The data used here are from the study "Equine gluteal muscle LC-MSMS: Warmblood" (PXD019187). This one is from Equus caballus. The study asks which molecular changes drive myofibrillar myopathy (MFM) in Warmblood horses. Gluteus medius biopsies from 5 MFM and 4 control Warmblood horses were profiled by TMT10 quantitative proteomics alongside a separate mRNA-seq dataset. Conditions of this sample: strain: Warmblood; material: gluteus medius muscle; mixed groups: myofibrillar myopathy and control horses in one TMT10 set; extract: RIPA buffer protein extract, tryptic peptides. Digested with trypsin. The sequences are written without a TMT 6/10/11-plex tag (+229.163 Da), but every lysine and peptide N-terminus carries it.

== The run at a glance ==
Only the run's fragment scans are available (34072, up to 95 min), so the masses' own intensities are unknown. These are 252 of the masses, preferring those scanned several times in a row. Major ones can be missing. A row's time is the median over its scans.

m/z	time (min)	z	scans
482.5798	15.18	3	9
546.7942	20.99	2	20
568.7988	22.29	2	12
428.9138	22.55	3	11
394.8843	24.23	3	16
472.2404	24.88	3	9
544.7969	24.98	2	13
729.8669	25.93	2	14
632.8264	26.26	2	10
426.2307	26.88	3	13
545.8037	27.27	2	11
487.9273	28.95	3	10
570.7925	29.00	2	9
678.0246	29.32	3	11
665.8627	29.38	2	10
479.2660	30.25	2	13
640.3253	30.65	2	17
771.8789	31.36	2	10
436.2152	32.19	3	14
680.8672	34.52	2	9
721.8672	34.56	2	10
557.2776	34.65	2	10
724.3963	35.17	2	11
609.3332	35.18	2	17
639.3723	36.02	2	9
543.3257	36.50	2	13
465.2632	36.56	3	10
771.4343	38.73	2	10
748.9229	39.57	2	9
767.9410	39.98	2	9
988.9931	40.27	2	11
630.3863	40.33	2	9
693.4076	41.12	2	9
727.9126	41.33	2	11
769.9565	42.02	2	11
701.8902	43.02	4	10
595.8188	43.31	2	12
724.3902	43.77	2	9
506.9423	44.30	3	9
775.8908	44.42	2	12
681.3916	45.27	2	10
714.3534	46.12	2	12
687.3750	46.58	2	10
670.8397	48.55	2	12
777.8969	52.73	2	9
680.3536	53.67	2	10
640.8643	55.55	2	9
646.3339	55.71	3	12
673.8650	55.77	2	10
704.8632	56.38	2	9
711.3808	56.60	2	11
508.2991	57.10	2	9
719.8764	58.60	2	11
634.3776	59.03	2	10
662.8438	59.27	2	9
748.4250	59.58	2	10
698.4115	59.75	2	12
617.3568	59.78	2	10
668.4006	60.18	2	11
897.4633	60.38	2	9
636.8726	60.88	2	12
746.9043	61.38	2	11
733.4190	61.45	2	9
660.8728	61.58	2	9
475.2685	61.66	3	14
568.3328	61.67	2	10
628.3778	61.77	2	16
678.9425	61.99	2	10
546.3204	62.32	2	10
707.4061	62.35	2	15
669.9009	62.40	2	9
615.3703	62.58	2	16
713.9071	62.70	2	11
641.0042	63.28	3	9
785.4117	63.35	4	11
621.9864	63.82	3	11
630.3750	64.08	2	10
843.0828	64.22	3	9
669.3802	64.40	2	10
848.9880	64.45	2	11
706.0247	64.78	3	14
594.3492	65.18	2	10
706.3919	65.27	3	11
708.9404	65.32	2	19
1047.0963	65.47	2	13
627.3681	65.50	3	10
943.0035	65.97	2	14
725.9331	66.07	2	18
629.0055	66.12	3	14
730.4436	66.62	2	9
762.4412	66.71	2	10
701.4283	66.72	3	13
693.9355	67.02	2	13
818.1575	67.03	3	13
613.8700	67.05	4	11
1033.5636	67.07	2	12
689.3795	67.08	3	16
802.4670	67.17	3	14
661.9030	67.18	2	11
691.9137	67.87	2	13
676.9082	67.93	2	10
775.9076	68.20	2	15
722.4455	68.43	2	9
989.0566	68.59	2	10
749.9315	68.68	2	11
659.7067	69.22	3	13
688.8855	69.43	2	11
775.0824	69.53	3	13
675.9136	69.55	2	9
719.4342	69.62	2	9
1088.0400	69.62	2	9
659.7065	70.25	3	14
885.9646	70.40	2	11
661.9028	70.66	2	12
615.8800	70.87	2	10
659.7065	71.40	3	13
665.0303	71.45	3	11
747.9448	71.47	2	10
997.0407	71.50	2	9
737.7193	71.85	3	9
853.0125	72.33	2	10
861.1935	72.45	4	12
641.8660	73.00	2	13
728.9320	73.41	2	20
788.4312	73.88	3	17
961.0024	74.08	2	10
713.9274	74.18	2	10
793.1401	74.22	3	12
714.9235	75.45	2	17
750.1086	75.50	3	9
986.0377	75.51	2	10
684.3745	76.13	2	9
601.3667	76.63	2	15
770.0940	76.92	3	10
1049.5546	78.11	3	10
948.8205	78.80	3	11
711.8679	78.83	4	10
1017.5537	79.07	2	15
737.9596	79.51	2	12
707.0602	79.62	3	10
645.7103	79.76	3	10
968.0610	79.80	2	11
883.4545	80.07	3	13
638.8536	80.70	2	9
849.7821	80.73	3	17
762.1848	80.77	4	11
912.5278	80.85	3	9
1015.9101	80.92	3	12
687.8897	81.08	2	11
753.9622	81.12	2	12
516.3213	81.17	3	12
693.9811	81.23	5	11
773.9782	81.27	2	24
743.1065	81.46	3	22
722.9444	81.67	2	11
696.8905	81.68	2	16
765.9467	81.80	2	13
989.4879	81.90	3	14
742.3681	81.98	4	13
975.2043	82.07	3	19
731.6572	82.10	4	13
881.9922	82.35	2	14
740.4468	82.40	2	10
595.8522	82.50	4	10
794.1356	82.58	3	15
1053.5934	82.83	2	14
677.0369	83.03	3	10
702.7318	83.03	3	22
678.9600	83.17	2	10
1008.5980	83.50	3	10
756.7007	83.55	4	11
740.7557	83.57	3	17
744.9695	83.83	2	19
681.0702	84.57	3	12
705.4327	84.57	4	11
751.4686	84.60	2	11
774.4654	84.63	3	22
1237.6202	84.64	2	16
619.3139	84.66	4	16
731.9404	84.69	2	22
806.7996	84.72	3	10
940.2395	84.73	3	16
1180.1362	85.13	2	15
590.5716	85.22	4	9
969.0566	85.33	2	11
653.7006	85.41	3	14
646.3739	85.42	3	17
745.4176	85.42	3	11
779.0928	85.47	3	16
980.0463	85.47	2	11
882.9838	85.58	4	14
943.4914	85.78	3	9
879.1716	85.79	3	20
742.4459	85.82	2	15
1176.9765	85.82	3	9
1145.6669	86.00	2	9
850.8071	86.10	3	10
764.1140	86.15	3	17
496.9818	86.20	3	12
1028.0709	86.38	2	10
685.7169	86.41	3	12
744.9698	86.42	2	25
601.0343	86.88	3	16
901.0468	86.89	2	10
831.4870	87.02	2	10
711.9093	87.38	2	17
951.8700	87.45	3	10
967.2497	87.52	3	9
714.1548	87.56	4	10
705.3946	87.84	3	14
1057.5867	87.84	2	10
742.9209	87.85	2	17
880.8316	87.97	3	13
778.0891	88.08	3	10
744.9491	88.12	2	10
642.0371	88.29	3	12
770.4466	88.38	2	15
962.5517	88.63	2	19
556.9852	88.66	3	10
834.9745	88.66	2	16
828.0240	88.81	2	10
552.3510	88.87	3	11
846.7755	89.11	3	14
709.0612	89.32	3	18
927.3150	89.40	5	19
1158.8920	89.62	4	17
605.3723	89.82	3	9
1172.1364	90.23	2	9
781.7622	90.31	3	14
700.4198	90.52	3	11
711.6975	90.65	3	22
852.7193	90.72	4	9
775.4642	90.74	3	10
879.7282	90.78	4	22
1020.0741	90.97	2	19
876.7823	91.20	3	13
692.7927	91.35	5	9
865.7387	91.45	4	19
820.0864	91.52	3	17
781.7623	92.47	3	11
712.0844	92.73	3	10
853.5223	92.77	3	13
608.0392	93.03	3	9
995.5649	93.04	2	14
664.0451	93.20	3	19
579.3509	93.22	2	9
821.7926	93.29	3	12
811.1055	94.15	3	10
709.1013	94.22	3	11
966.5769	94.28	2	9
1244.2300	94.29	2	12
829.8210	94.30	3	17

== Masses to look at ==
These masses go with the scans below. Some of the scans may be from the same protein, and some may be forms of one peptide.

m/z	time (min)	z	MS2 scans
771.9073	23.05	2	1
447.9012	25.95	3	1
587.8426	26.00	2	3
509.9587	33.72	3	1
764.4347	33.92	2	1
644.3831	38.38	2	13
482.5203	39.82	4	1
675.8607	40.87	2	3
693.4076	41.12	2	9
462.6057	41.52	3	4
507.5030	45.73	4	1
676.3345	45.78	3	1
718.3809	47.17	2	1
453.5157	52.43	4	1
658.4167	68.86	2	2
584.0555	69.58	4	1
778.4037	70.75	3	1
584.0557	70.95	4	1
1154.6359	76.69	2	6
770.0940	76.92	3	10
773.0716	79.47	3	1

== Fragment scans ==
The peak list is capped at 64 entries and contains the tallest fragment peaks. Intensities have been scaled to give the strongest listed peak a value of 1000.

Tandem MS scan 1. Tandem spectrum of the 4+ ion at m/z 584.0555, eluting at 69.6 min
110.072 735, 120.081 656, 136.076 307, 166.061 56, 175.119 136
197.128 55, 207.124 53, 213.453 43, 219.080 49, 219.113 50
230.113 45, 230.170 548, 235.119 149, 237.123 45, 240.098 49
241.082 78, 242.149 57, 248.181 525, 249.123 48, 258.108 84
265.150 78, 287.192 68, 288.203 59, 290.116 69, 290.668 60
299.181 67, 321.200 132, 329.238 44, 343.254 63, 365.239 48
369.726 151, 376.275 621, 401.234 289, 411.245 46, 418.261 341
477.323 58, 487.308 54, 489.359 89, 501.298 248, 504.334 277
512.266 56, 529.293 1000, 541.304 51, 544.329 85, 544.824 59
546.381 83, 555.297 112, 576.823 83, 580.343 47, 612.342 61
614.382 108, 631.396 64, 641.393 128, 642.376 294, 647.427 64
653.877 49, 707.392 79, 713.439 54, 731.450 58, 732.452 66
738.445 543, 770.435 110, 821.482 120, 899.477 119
Top hit: GNQLQEFAAM[Oxidation]LM[Oxidation]PHQK [0.99]
From: COP9 signalosome complex subunit 4 (COPS4, A0A3Q2I1G9)
Annotated peaks: y1 = 376.275 | y2 = 504.334 | y3 = 641.393 | y3^2 = 321.200 | y4 = 738.445 | y4^2 = 369.726 | b1 = 287.192 | b2 = 401.234 | b3 = 529.293 | b4 = 642.376 | b5 = 770.435 | b6 = 899.477 | y2-17 = 487.308 | y5-64 = 821.482 | b3-17 = 512.266 | a3 = 501.298 | a4 = 614.382 | internal PH-28 = 207.124 | internal AM[Oxidation] = 219.080 | internal FA = 219.113 | internal QE-28 = 230.113 | internal PH = 235.119 | internal QE-18 = 240.098 | internal QL = 242.149 | internal QE = 258.108 | internal AAM[Oxidation] = 290.116 | imm H = 110.072 | imm F = 120.081 | cleaved tag = 230.170

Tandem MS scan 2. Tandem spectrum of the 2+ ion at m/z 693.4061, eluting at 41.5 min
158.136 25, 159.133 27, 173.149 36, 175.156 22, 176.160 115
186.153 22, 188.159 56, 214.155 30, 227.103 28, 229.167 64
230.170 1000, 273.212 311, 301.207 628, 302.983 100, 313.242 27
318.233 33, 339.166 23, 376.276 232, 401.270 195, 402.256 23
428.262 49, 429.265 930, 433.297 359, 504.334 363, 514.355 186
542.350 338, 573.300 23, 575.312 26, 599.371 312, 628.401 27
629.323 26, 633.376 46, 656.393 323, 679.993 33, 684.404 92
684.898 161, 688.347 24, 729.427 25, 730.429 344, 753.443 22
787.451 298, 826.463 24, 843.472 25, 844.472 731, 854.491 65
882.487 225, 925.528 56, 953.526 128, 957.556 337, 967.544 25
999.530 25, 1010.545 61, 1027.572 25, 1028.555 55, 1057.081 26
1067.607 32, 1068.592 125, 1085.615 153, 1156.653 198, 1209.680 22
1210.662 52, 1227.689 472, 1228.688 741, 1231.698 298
Top hit: AQLGGPEAGK [0.99]
From: Heat shock protein beta-1 (HSPB1, A0A3Q2GTN6)
Annotated peaks: y1 = 376.276 | y2 = 433.297 | y3 = 504.334 | y4 = 633.376 | y5 = 730.429 | y6 = 787.451 | y7 = 844.472 | y8 = 957.556 | y9 = 1085.615 | b1 = 301.207 | b2 = 429.265 | b3 = 542.350 | b4 = 599.371 | b5 = 656.393 | b6 = 753.443 | b7 = 882.487 | b8 = 953.526 | b9 = 1010.545 | y7-18 = 826.463 | y9-18 = 1067.607 | y9-17 = 1068.592 | a1 = 273.212 | a2 = 401.270 | a3 = 514.355 | a5 = 628.401 | a7 = 854.491 | a8 = 925.528 | precursor-18^2 = 684.404 | precursor-17^2 = 684.898 | internal PE = 227.103 | cleaved tag = 230.170

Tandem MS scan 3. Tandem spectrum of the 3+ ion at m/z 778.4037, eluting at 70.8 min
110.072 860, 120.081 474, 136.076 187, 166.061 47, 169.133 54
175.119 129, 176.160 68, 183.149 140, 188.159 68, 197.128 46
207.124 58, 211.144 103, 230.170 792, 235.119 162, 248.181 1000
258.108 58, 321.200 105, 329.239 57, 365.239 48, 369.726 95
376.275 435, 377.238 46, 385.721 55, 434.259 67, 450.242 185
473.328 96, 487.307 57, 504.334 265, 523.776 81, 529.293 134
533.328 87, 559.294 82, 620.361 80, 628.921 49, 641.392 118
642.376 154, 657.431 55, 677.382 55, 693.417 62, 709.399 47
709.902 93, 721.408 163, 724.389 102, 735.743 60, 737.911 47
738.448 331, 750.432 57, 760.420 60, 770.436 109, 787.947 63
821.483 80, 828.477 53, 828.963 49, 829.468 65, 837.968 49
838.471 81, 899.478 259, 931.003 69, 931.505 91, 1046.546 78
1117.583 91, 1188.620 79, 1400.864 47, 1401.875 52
The same neutral mass as scan 1, at another charge. The peaks in common include that scan's b5, b6, y1, y2, y3, y3^2, y4 and y4^2.
Top hit: GNQLQEFAAM[Oxidation]LM[Oxidation]PHQK [0.99]
From: COP9 signalosome complex subunit 4 (COPS4, A0A3Q2I1G9)
Annotated peaks: y1 = 376.275 | y2 = 504.334 | y3 = 641.392 | y3^2 = 321.200 | y4 = 738.448 | y4^2 = 369.726 | b3 = 529.293 | b4 = 642.376 | b5 = 770.436 | b6 = 899.478 | b7 = 1046.546 | b8 = 1117.583 | b9 = 1188.620 | y2-17 = 487.307 | y5-64 = 821.483 | internal PH-28 = 207.124 | internal PH = 235.119 | internal QE = 258.108 | imm H = 110.072 | imm F = 120.081 | cleaved tag = 230.170

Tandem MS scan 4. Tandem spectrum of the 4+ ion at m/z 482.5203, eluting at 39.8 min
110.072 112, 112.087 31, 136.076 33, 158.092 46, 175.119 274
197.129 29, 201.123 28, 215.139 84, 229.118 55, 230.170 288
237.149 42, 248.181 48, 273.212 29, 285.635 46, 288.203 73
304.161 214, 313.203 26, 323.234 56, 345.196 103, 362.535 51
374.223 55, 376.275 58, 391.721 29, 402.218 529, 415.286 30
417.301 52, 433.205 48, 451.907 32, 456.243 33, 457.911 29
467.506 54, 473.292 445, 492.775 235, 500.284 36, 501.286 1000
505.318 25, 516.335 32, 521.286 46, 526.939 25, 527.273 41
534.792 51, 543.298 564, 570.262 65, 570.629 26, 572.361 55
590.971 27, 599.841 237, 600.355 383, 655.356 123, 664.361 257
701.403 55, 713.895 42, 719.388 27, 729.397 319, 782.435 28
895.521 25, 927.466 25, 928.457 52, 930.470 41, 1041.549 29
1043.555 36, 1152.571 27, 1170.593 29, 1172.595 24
Top hit: DGVVEITGKHEER [0.99]
From: Heat shock protein beta-1 (HSPB1, A0A3Q2GTN6)
Annotated peaks: y1 = 175.119 | y2 = 304.161 | y3 = 433.205 | y4 = 570.262 | y4^2 = 285.635 | y6^2 = 492.775 | y7^2 = 543.298 | y7^3 = 362.535 | y8^2 = 599.841 | y9^2 = 664.361 | y10^2 = 713.895 | b1 = 345.196 | b2 = 402.218 | b3 = 501.286 | b4 = 600.355 | b5 = 729.397 | y1-17 = 158.092 | y9-18^2 = 655.356 | a2 = 374.223 | a3 = 473.292 | a4 = 572.361 | a5 = 701.403 | internal IT-18 = 197.129 | internal VE-28 = 201.123 | internal IT = 215.139 | internal VE = 229.118 | internal GK = 415.286 | internal TGK = 516.335 | imm H = 110.072 | imm R-17 = 112.087 | cleaved tag = 230.170

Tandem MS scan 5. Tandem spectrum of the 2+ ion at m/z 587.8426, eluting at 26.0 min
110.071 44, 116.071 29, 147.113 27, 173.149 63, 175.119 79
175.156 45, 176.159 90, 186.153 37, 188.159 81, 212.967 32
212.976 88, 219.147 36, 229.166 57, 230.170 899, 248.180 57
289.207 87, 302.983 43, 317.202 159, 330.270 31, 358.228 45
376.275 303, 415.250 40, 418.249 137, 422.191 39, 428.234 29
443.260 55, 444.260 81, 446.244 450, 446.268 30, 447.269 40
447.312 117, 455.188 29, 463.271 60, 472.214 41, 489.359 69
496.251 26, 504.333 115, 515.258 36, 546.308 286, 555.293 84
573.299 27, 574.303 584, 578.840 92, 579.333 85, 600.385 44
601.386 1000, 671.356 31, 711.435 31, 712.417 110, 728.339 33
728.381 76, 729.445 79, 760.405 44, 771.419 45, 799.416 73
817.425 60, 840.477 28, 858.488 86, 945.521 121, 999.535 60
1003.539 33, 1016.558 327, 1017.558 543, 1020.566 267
Top hit: SEQPGAK [0.99]
From: Heat shock protein beta-1 (HSPB1, A0A3Q2GTN6)
Annotated peaks: y1 = 376.275 | y2 = 447.312 | y3 = 504.333 | y4 = 601.386 | y5 = 729.445 | y6 = 858.488 | b1 = 317.202 | b2 = 446.244 | b3 = 574.303 | b4 = 671.356 | b5 = 728.381 | b6 = 799.416 | y5-17 = 712.417 | y6-18 = 840.477 | b2-18 = 428.234 | a1 = 289.207 | a2 = 418.249 | a3 = 546.308 | a6 = 771.419 | precursor-18^2 = 578.840 | precursor-17^2 = 579.333 | cleaved tag = 230.170

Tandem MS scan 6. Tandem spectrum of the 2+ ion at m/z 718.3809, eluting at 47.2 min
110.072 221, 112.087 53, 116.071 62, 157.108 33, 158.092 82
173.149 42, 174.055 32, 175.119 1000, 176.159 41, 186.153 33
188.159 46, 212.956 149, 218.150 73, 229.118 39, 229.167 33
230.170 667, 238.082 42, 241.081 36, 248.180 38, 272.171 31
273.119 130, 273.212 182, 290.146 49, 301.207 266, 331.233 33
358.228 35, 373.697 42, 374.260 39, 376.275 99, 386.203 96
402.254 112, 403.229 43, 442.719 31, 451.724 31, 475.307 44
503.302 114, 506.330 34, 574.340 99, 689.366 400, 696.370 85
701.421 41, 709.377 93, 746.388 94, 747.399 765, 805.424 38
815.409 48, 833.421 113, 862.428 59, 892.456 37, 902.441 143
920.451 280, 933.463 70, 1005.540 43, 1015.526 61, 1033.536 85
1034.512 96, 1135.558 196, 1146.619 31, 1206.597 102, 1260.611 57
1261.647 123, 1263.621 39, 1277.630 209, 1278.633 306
Top hit: ATTADGSSILDR [0.99]
From: COP9 signalosome complex subunit 4 (COPS4, A0A3Q2I1G9)
Annotated peaks: y1 = 175.119 | y2 = 290.146 | y3 = 403.229 | y7 = 747.399 | y8 = 862.428 | y9 = 933.463 | y10 = 1034.512 | y11 = 1135.558 | b1 = 301.207 | b2 = 402.254 | b3 = 503.302 | b4 = 574.340 | b5 = 689.366 | b6 = 746.388 | b7 = 833.421 | b8 = 920.451 | b9 = 1033.536 | b10 = 1146.619 | b11 = 1261.647 | y1-18 = 157.108 | y1-17 = 158.092 | y2-17 = 273.119 | y3-17 = 386.203 | b7-18 = 815.409 | b8-18 = 902.441 | b9-18 = 1015.526 | a1 = 273.212 | a2 = 374.260 | a3 = 475.307 | a7 = 805.424 | a8 = 892.456 | a9 = 1005.540 | precursor-18^2 = 709.377 | internal LD = 229.118 | imm R-17 = 112.087 | cleaved tag = 230.170

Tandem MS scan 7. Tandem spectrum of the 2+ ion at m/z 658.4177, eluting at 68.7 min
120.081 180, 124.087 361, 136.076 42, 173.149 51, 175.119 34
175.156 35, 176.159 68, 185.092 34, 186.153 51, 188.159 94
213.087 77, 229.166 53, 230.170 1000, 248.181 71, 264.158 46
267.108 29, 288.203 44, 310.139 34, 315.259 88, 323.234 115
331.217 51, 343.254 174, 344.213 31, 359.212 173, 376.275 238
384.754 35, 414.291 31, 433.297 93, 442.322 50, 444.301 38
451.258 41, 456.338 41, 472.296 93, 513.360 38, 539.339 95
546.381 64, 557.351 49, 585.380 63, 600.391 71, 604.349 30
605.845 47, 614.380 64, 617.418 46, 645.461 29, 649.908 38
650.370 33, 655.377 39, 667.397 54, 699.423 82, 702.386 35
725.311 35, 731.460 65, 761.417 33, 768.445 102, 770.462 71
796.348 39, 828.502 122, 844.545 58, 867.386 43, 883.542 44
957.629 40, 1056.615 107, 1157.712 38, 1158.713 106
Top hit: EILNALGK [0.99]
From: Amine oxidase [flavin-containing] A (MAOA, Q5NU32)
Annotated peaks: y1 = 376.275 | y2 = 433.297 | y3 = 546.381 | y4 = 617.418 | y5 = 731.460 | y6 = 844.545 | y7 = 957.629 | b1 = 359.212 | b2 = 472.296 | b3 = 585.380 | b4 = 699.423 | b5 = 770.462 | b6 = 883.542 | y4-17 = 600.391 | a1 = 331.217 | a2 = 444.301 | precursor-17^2 = 649.908 | cleaved tag = 230.170

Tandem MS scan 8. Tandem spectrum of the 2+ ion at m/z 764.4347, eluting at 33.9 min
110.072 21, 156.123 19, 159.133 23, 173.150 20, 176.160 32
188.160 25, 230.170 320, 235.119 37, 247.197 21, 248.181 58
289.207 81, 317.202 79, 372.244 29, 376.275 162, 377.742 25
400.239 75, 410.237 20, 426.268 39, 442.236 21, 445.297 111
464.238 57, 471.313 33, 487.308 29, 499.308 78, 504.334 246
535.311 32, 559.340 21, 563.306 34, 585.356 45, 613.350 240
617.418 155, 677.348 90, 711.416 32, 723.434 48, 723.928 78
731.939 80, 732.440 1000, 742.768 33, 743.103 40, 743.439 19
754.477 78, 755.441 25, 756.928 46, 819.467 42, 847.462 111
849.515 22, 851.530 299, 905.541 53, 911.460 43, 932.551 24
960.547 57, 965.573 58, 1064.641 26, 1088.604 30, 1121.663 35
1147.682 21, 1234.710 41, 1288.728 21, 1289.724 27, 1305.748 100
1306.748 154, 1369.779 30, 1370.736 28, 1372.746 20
Top hit: SM[Oxidation]VNPHIQK [0.99]
From: CDGSH iron sulfur domain-containing protein-like protein (K9K462)
Annotated peaks: y1 = 376.275 | y2 = 504.334 | y3 = 617.418 | y4 = 754.477 | y4^2 = 377.742 | y5 = 851.530 | y5^2 = 426.268 | y6 = 965.573 | y7 = 1064.641 | b1 = 317.202 | b2 = 464.238 | b3 = 563.306 | b4 = 677.348 | b6 = 911.460 | y2-17 = 487.308 | y8-64 = 1147.682 | b2-64 = 400.239 | b3-64 = 499.308 | b4-64 = 613.350 | b6-64 = 847.462 | b7-64 = 960.547 | b8-64 = 1088.604 | a1 = 289.207 | a3 = 535.311 | precursor-64^2 = 732.440 | precursor-18^2 = 755.441 | imm H = 110.072 | cleaved tag = 230.170

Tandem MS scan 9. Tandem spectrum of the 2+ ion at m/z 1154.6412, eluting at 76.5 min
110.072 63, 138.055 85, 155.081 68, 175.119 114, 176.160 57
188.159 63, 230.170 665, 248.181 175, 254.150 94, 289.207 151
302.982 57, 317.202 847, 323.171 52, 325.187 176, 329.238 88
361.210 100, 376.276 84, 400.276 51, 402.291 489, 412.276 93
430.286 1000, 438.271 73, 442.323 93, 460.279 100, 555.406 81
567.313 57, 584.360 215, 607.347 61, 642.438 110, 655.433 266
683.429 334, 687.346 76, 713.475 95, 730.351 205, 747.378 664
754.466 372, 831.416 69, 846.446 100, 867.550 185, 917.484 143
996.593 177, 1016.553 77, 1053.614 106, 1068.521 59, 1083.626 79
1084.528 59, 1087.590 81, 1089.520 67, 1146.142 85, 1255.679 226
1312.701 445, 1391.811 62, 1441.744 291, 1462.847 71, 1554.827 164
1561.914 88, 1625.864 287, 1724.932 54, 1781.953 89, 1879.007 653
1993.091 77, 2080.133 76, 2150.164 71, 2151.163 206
Top hit: SLPGVAIEGPAAVAVPGPAYSR [0.99]
From: Heat shock protein beta-1 (HSPB1, A0A3Q2GTN6)
Annotated peaks: y1 = 175.119 | y7 = 747.378 | y8 = 846.446 | y9 = 917.484 | y10 = 1016.553 | y11 = 1087.590 | y13 = 1255.679 | y14 = 1312.701 | y15 = 1441.744 | y16 = 1554.827 | y17 = 1625.864 | y18 = 1724.932 | y19 = 1781.953 | y20 = 1879.007 | b1 = 317.202 | b2 = 430.286 | b4 = 584.360 | b5 = 683.429 | b6 = 754.466 | b7 = 867.550 | b8 = 996.593 | b9 = 1053.614 | b13 = 1391.811 | b14 = 1462.847 | b15 = 1561.914 | y7-17 = 730.351 | b2-18 = 412.276 | a1 = 289.207 | a2 = 402.291 | a5 = 655.433 | precursor-17^2 = 1146.142 | internal PG = 155.081 | internal PGV = 254.150 | internal PGPA = 323.171 | internal PGVA = 325.187 | internal PGVAI = 438.271 | internal PGVAIE = 567.313 | cleaved tag = 230.170

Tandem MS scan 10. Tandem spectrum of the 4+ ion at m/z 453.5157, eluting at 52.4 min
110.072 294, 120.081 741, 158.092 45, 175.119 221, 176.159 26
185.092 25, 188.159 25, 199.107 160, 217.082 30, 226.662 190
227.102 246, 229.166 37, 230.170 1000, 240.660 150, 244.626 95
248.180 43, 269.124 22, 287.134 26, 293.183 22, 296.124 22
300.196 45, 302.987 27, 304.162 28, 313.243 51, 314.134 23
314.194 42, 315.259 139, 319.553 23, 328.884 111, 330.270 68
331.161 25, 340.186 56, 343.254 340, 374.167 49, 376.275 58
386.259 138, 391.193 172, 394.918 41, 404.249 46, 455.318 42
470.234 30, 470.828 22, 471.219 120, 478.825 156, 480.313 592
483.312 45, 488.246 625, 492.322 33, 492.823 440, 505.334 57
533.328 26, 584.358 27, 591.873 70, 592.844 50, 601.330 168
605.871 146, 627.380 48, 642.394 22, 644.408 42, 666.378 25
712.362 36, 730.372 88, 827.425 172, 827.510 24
Top hit: IHFKPELPSER [0.99]
From: Amine oxidase [flavin-containing] A (MAOA, Q5NU32)
Annotated peaks: y1 = 175.119 | y2 = 304.162 | y3 = 391.193 | y4 = 488.246 | y4^2 = 244.626 | y5 = 601.330 | y6 = 730.372 | y7 = 827.425 | y8^2 = 592.844 | y9^2 = 666.378 | b1 = 343.254 | b2 = 480.313 | b2^2 = 240.660 | b3 = 627.380 | b3^2 = 314.194 | b4^2 = 492.823 | b4^3 = 328.884 | b6^2 = 605.871 | b6^3 = 404.249 | y1-17 = 158.092 | y2-17 = 287.134 | y3-17 = 374.167 | y4-18 = 470.234 | y4-17 = 471.219 | y6-18 = 712.362 | a1 = 315.259 | internal PS = 185.092 | internal PE-28 = 199.107 | internal SE = 217.082 | internal PE = 227.102 | internal PSE-18 = 296.124 | internal PSE = 314.134 | internal PEL = 340.186 | internal KP = 455.318 | internal FK = 505.334 | internal KPE = 584.358 | internal HFK = 642.394 | imm H = 110.072 | imm F = 120.081 | cleaved tag = 230.170

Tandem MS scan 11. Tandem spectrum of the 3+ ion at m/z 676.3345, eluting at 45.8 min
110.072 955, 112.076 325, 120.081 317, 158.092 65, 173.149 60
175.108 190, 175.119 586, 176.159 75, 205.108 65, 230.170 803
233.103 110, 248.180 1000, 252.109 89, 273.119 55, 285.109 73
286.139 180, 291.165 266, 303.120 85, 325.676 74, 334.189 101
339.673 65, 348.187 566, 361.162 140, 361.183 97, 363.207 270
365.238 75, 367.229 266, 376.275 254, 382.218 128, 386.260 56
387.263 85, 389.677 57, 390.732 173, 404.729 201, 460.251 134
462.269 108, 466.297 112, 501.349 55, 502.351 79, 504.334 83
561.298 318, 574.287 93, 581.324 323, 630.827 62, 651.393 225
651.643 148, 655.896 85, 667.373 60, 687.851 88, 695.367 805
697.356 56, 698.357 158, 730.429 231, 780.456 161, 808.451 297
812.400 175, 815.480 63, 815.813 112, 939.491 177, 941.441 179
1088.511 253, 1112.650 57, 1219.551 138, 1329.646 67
Top hit: HVDNIMFENHTVADR [0.99]
From: Nuclear protein localization protein 4 homolog (NPLOC4, A0A9L0T901)
Annotated peaks: y1 = 175.119 | y3 = 361.183 | y4 = 460.251 | y5 = 561.298 | y6 = 698.357 | y7 = 812.400 | y8 = 941.441 | y9 = 1088.511 | y10 = 1219.551 | b1 = 367.229 | b2 = 466.297 | b3 = 581.324 | b3^2 = 291.165 | b4 = 695.367 | b4^2 = 348.187 | b5 = 808.451 | b5^2 = 404.729 | b6 = 939.491 | b9 = 1329.646 | y1-17 = 158.092 | y2-17 = 273.119 | b4-17^2 = 339.673 | a4 = 667.373 | a5 = 780.456 | internal NH = 252.109 | internal VAD = 286.139 | imm H = 110.072 | imm F = 120.081 | cleaved tag = 230.170

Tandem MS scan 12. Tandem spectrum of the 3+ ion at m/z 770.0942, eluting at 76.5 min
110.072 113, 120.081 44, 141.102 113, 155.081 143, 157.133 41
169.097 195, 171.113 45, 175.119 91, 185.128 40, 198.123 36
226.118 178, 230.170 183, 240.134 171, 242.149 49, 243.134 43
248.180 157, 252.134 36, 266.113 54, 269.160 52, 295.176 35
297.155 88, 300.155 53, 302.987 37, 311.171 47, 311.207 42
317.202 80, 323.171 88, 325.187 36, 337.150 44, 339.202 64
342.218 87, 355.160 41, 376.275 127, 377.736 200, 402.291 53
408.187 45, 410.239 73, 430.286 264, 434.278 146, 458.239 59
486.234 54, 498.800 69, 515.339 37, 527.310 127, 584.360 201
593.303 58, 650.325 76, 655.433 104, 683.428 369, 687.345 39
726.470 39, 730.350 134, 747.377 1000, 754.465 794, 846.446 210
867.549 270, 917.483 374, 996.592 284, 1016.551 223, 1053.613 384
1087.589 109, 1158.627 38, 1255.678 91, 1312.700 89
Same neutral mass as scan 9, at another charge and at about the same time. Shared peaks include scan 9's y1, y7, y8, y9, y10, y11, y13 and y14.
Top hit: SLPGVAIEGPAAVAVPGPAYSR [0.99]
From: Heat shock protein beta-1 (HSPB1, A0A3Q2GTN6)
Annotated peaks: y1 = 175.119 | y5 = 593.303 | y5^2 = 297.155 | y6 = 650.325 | y7 = 747.377 | y8 = 846.446 | y9 = 917.483 | y10 = 1016.551 | y11 = 1087.589 | y12 = 1158.627 | y13 = 1255.678 | y14 = 1312.700 | b1 = 317.202 | b2 = 430.286 | b4 = 584.360 | b5 = 683.428 | b6 = 754.465 | b7 = 867.549 | b8 = 996.592 | b9 = 1053.613 | y3-17 = 408.187 | y7-17 = 730.350 | a2 = 402.291 | a5 = 655.433 | a6 = 726.470 | internal PA-28 = 141.102 | internal PG = 155.081 | internal AI-28 = 157.133 | internal PA = 169.097 | internal VA = 171.113 | internal AI = 185.128 | internal GPA = 226.118 | internal PAA = 240.134 | internal AAV = 242.149 | internal IE = 243.134 | internal PGP = 252.134 | internal IEG = 300.155 | internal PGPA = 323.171 | internal PGVA = 325.187 | internal PAAV = 339.202 | internal EGPA = 355.160 | internal PAAVA = 410.239 | internal PGPAY = 486.234 | cleaved tag = 230.170

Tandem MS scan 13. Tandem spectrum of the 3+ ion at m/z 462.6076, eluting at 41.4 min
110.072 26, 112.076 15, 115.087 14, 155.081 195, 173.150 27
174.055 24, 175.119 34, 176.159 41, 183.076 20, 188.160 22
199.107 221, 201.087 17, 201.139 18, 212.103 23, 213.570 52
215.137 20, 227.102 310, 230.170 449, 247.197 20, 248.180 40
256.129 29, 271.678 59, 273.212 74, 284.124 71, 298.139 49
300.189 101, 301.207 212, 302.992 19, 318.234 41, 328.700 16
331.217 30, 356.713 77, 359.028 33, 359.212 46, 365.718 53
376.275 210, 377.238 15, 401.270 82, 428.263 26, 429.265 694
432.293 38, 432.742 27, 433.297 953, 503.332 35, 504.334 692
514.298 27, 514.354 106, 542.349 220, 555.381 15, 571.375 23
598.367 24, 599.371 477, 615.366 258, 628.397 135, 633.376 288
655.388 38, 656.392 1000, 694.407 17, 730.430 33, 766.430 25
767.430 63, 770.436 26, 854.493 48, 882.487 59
Same neutral mass as scan 2, at another charge and at about the same time. The peaks in common include scan 2's b4, b5, b7, y1, y2, y3, y4 and y5.
Top hit: AQLGGPEAGK [0.99]
From: Heat shock protein beta-1 (HSPB1, A0A3Q2GTN6)
Annotated peaks: y1 = 376.275 | y2 = 433.297 | y3 = 504.334 | y4 = 633.376 | y5 = 730.430 | y5^2 = 365.718 | b1 = 301.207 | b2 = 429.265 | b3 = 542.349 | b4 = 599.371 | b5 = 656.392 | b7 = 882.487 | y4-18 = 615.366 | y5-18^2 = 356.713 | a1 = 273.212 | a2 = 401.270 | a3 = 514.354 | a4 = 571.375 | a5 = 628.397 | a7 = 854.493 | internal GP = 155.081 | internal EA-18 = 183.076 | internal PE-28 = 199.107 | internal EA = 201.087 | internal GGP = 212.103 | internal PE = 227.102 | internal GPE = 284.124 | internal PEA = 298.139 | cleaved tag = 230.170

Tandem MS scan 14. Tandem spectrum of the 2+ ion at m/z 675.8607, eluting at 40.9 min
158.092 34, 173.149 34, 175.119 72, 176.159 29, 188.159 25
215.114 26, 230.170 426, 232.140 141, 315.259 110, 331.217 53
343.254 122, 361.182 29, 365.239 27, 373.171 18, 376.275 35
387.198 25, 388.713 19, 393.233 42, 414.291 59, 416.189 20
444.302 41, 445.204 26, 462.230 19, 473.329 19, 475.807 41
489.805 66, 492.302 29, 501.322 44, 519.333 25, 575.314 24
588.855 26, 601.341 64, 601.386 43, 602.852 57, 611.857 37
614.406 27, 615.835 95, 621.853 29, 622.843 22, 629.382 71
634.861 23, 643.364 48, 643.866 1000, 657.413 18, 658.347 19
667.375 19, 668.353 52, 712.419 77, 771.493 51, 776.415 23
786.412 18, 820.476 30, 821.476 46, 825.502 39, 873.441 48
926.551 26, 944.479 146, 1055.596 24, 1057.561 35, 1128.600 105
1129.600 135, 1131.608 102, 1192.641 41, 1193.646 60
Top hit: IASQM[Oxidation]ITEGR [0.99]
From: COP9 signalosome complex subunit 4 (COPS4, A0A3Q2I1G9)
Annotated peaks: y1 = 175.119 | y2 = 232.140 | y3 = 361.182 | y4 = 462.230 | y5 = 575.314 | b1 = 343.254 | b2 = 414.291 | b3 = 501.322 | b4 = 629.382 | b5 = 776.415 | y1-17 = 158.092 | y2-17 = 215.114 | y4-17 = 445.204 | y6-64 = 658.347 | y7-64 = 786.412 | y8-64 = 873.441 | y9-64 = 944.479 | b5-64 = 712.419 | b6-64 = 825.502 | b7-64 = 926.551 | b8-64 = 1055.596 | a1 = 315.259 | a3 = 473.329 | a4 = 601.386 | precursor-64^2 = 643.866 | cleaved tag = 230.170

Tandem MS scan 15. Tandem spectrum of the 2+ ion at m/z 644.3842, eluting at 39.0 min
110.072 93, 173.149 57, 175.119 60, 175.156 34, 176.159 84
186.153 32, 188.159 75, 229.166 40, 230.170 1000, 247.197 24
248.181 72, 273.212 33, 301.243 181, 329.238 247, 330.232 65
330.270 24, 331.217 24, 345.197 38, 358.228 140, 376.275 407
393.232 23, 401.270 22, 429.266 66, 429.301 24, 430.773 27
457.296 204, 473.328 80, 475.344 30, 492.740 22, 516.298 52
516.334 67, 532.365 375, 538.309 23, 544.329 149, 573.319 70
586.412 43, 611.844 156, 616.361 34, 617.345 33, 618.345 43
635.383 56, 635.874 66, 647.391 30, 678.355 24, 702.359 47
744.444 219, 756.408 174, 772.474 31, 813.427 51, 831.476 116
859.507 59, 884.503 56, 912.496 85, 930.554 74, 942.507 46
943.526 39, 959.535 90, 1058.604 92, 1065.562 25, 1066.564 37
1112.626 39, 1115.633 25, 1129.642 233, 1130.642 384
Top hit: VQSPDGVK [0.99]
From: Nuclear protein localization protein 4 homolog (NPLOC4, A0A9L0T901)
Annotated peaks: y1 = 376.275 | y2 = 475.344 | y3 = 532.365 | y4 = 647.391 | y5 = 744.444 | y6 = 831.476 | y7 = 959.535 | b1 = 329.238 | b2 = 457.296 | b3 = 544.329 | b5 = 756.408 | b6 = 813.427 | b7 = 912.496 | y7-17 = 942.507 | a1 = 301.243 | a2 = 429.301 | a3 = 516.334 | a7 = 884.503 | precursor-18^2 = 635.383 | precursor-17^2 = 635.874 | cleaved tag = 230.170

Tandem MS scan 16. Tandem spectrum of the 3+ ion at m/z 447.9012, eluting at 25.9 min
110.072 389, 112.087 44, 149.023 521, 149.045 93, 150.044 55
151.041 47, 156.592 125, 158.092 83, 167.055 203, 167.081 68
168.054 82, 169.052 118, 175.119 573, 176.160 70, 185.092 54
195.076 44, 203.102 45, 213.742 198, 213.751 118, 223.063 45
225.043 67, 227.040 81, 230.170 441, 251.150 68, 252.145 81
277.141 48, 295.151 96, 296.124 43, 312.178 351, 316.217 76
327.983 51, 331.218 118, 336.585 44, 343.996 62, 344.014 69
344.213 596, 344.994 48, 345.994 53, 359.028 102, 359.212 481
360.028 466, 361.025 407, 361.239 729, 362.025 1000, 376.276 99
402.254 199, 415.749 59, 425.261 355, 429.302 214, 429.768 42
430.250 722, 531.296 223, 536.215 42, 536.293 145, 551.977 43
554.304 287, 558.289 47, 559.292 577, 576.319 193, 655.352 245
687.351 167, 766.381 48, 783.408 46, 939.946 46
Top hit: EAEQTELHR [0.99]
From: Sorbin and SH3 domain containing 1 (SORBS1, F7E2J6)
Annotated peaks: y1 = 175.119 | y2 = 312.178 | y2^2 = 156.592 | y3 = 425.261 | y4 = 554.304 | y5 = 655.352 | y6 = 783.408 | b1 = 359.212 | b2 = 430.250 | b3 = 559.292 | b4 = 687.351 | y1-17 = 158.092 | y2-17 = 295.151 | y4-18 = 536.293 | y6-17 = 766.381 | a1 = 331.218 | a2 = 402.254 | a3 = 531.296 | internal LH = 251.150 | imm H = 110.072 | imm R-17 = 112.087 | cleaved tag = 230.170

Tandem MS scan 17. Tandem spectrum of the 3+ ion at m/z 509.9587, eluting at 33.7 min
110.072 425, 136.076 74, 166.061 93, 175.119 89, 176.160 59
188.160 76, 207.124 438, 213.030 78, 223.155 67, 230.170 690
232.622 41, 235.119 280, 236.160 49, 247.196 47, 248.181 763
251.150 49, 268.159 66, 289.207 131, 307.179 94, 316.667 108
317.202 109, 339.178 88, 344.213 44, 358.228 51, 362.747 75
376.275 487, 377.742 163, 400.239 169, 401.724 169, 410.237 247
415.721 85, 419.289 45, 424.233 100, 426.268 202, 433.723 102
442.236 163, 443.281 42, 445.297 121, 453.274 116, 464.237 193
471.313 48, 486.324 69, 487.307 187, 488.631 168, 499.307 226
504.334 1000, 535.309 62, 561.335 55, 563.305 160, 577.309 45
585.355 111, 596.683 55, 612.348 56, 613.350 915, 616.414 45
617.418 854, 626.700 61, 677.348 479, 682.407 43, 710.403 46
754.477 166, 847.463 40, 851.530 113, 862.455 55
The same neutral mass as scan 8, at another charge and at about the same time. Recurring here: scan 8's b4, y1, y2, y3, y4, y4^2, y5 and y5^2.
Top hit: SM[Oxidation]VNPHIQK [0.99]
From: CDGSH iron sulfur domain-containing protein-like protein (K9K462)
Annotated peaks: y1 = 376.275 | y2 = 504.334 | y3 = 617.418 | y4 = 754.477 | y4^2 = 377.742 | y5 = 851.530 | y5^2 = 426.268 | b1 = 317.202 | b2 = 464.237 | b3 = 563.305 | b4 = 677.348 | y2-18 = 486.324 | y2-17 = 487.307 | b2-64 = 400.239 | b3-64 = 499.307 | b4-64 = 613.350 | b5-64 = 710.403 | b6-64 = 847.463 | a1 = 289.207 | a3 = 535.309 | precursor-64^3 = 488.631 | internal PH-28 = 207.124 | internal HI-28 = 223.155 | internal PH = 235.119 | internal HI = 251.150 | imm H = 110.072 | cleaved tag = 230.170

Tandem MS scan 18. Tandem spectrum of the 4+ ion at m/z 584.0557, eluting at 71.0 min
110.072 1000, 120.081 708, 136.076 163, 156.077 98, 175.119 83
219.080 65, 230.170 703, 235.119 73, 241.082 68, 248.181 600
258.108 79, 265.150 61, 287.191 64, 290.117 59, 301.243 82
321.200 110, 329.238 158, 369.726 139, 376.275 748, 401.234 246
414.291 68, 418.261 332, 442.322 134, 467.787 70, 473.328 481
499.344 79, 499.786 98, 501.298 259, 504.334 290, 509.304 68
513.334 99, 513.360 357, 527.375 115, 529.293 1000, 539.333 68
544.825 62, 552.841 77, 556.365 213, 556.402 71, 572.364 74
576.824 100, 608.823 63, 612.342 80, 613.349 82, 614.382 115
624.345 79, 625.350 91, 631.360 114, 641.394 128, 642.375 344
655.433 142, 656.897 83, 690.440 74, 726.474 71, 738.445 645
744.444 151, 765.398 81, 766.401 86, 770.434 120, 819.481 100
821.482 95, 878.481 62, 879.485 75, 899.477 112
Same precursor as scan 1. The peaks in common include scan 1's b5, b6, y1, y2, y3, y3^2, y4 and y4^2.
Top hit: GNQLQEFAAM[Oxidation]LM[Oxidation]PHQK [0.99]
From: COP9 signalosome complex subunit 4 (COPS4, A0A3Q2I1G9)
Annotated peaks: y1 = 376.275 | y2 = 504.334 | y3 = 641.394 | y3^2 = 321.200 | y4 = 738.445 | y4^2 = 369.726 | y6^2 = 499.786 | y8^2 = 608.823 | b1 = 287.191 | b2 = 401.234 | b3 = 529.293 | b4 = 642.375 | b5 = 770.434 | b6 = 899.477 | y5-64 = 821.482 | y6-64^2 = 467.787 | y8-64^2 = 576.824 | b4-17 = 625.350 | a3 = 501.298 | a4 = 614.382 | internal AM[Oxidation] = 219.080 | internal PH = 235.119 | internal QE = 258.108 | internal AAM[Oxidation] = 290.117 | imm H = 110.072 | imm F = 120.081 | cleaved tag = 230.170

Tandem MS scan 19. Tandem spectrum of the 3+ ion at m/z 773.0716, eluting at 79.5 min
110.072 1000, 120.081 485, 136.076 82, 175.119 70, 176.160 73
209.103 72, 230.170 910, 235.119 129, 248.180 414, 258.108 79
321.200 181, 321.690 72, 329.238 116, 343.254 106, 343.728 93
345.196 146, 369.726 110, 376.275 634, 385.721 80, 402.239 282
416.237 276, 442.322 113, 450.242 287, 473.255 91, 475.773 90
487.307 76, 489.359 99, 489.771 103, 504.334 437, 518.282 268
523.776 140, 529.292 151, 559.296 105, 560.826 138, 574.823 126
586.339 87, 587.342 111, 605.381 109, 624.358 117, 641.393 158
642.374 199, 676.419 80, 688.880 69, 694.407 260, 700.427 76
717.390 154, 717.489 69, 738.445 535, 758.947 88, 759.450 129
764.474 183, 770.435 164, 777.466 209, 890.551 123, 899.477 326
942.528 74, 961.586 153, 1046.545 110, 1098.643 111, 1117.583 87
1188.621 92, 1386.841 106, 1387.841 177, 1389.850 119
Top hit: GNQLQEFAAM[Oxidation]LMPHQK [0.50] / GNQLQEFAAMLM[Oxidation]PHQK [0.50]
Localization is not certain.
From: COP9 signalosome complex subunit 4 (COPS4, A0A3Q2I1G9)
Annotated peaks under the best match: y1 = 376.275 | y2 = 504.334 | y3 = 641.393 | y3^2 = 321.200 | y4 = 738.445 | y4^2 = 369.726 | b3 = 529.292 | b4 = 642.374 | b5 = 770.435 | b6 = 899.477 | b7 = 1046.545 | b8 = 1117.583 | b9 = 1188.621 | y2-17 = 487.307 | internal PH = 235.119 | internal QE = 258.108 | imm H = 110.072 | imm F = 120.081 | cleaved tag = 230.170
Likely also present: VIHDHFGIVEGLM[Oxidation]TTVHAITATQK (4+), giving b2 = 442.322 | y3 = 605.381 | y4 = 676.419 | b4 = 694.407 | y5 = 777.466 | y6 = 890.551 | y7 = 961.586 | y8 = 1098.643

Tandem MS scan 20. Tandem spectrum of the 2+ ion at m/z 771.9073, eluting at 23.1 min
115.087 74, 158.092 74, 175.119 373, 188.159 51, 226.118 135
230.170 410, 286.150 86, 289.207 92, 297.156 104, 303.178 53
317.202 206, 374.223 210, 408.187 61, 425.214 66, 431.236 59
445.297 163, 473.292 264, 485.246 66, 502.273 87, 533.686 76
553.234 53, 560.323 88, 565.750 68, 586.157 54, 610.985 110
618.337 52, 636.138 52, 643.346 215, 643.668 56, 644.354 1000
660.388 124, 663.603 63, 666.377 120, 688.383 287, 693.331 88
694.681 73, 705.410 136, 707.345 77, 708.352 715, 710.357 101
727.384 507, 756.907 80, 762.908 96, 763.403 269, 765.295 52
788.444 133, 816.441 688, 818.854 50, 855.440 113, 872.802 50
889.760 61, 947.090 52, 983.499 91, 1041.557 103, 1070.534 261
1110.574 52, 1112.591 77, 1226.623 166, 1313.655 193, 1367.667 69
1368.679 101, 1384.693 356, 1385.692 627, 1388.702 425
Top hit: SGVSQQPQAQQR [0.99]
From: Sorbin and SH3 domain containing 1 (SORBS1, F7E2J6)
Annotated peaks: y1 = 175.119 | y2 = 303.178 | y3 = 431.236 | y4 = 502.273 | y6 = 727.384 | y7 = 855.440 | y8 = 983.499 | y9 = 1070.534 | y11 = 1226.623 | b1 = 317.202 | b2 = 374.223 | b3 = 473.292 | b4 = 560.323 | b5 = 688.383 | b6 = 816.441 | b8 = 1041.557 | b9 = 1112.591 | y1-17 = 158.092 | y2-17 = 286.150 | y4-17 = 485.246 | y6-17 = 710.357 | a1 = 289.207 | a3 = 445.297 | a5 = 660.388 | a6 = 788.444 | precursor-18^2 = 762.908 | precursor-17^2 = 763.403 | internal QP = 226.118 | internal PQA = 297.156 | internal QPQA = 425.214 | cleaved tag = 230.170

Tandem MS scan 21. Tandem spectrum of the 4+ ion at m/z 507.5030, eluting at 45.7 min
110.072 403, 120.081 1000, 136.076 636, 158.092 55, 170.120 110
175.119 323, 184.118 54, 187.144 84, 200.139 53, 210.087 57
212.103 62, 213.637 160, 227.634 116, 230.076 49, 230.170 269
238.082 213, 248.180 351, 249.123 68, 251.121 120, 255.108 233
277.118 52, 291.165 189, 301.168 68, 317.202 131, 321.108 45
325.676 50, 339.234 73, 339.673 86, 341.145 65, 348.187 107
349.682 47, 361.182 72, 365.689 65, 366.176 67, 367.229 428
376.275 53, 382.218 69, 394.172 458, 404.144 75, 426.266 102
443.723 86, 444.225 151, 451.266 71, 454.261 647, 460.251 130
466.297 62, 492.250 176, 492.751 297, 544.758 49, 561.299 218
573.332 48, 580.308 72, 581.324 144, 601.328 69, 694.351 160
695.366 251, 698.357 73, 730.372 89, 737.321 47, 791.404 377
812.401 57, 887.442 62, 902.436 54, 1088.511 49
The same neutral mass as scan 11, in a different charge state and at about the same time. Shared peaks include scan 11's b4^2, y1, y3, y4, y5, y6, y7 and y9.
Top hit: HVDNIMFENHTVADR [0.99]
From: Nuclear protein localization protein 4 homolog (NPLOC4, A0A9L0T901)
Annotated peaks: y1 = 175.119 | y3 = 361.182 | y4 = 460.251 | y5 = 561.299 | y6 = 698.357 | y6^2 = 349.682 | y7 = 812.401 | y9 = 1088.511 | y9^2 = 544.758 | b1 = 367.229 | b1^2 = 184.118 | b2 = 466.297 | b3 = 581.324 | b3^2 = 291.165 | b4 = 695.366 | b4^2 = 348.187 | y1-17 = 158.092 | b4-17^2 = 339.673 | a1 = 339.234 | imm H = 110.072 | imm F = 120.081 | cleaved tag = 230.170

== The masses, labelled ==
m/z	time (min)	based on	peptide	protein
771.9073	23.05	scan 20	SGVSQQPQAQQR	SORBS1
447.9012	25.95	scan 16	EAEQTELHR	SORBS1
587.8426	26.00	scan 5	SEQPGAK	HSPB1
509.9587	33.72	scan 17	SM[Oxidation]VNPHIQK	CDGSH iron sulfur domain-containing protein-like protein (K9K462)
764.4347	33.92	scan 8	SM[Oxidation]VNPHIQK	CDGSH iron sulfur domain-containing protein-like protein (K9K462)
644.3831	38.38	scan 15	VQSPDGVK	NPLOC4
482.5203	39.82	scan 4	DGVVEITGKHEER	HSPB1
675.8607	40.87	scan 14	IASQM[Oxidation]ITEGR	COPS4
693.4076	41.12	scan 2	AQLGGPEAGK	HSPB1
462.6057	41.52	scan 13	AQLGGPEAGK	HSPB1
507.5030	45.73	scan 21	HVDNIMFENHTVADR	NPLOC4
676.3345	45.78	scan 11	HVDNIMFENHTVADR	NPLOC4
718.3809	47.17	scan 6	ATTADGSSILDR	COPS4
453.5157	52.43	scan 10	IHFKPELPSER	MAOA
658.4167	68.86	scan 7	EILNALGK	MAOA
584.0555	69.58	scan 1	GNQLQEFAAM[Oxidation]LM[Oxidation]PHQK	COPS4
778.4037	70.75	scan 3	GNQLQEFAAM[Oxidation]LM[Oxidation]PHQK	COPS4
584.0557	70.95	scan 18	GNQLQEFAAM[Oxidation]LM[Oxidation]PHQK	COPS4
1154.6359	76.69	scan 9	SLPGVAIEGPAAVAVPGPAYSR	HSPB1
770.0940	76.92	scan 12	SLPGVAIEGPAAVAVPGPAYSR	HSPB1
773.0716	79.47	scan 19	GNQLQEFAAM[Oxidation]LMPHQK (site uncertain)	COPS4

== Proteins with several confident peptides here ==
- Scans 1, 3, 6, 14, 18 and 19: 3 peptides of COP9 signalosome complex subunit 4 (COPS4, A0A3Q2I1G9). These scans cover residues 275-302 and 338-347 of its 406 residues.
- Scans 2, 4, 5, 9, 12 and 13: 4 peptides of Heat shock protein beta-1 (HSPB1, A0A3Q2GTN6). These scans cover residues 58-79, 119-131 and 173-189 of its 189 residues.
- Scans 7 and 10: 2 peptides of Amine oxidase [flavin-containing] A (MAOA, Q5NU32). These scans cover residues 281-291 and 458-465 of its 527 residues.
- Scans 11, 15 and 21: 2 peptides of Nuclear protein localization protein 4 homolog (NPLOC4, A0A9L0T901). These scans cover residues 86-93 and 299-313 of its 653 residues.
- Scans 16 and 20: 2 peptides of Sorbin and SH3 domain containing 1 (SORBS1, F7E2J6). These scans cover residues 1415-1423 and 1435-1446 of its 1518 residues.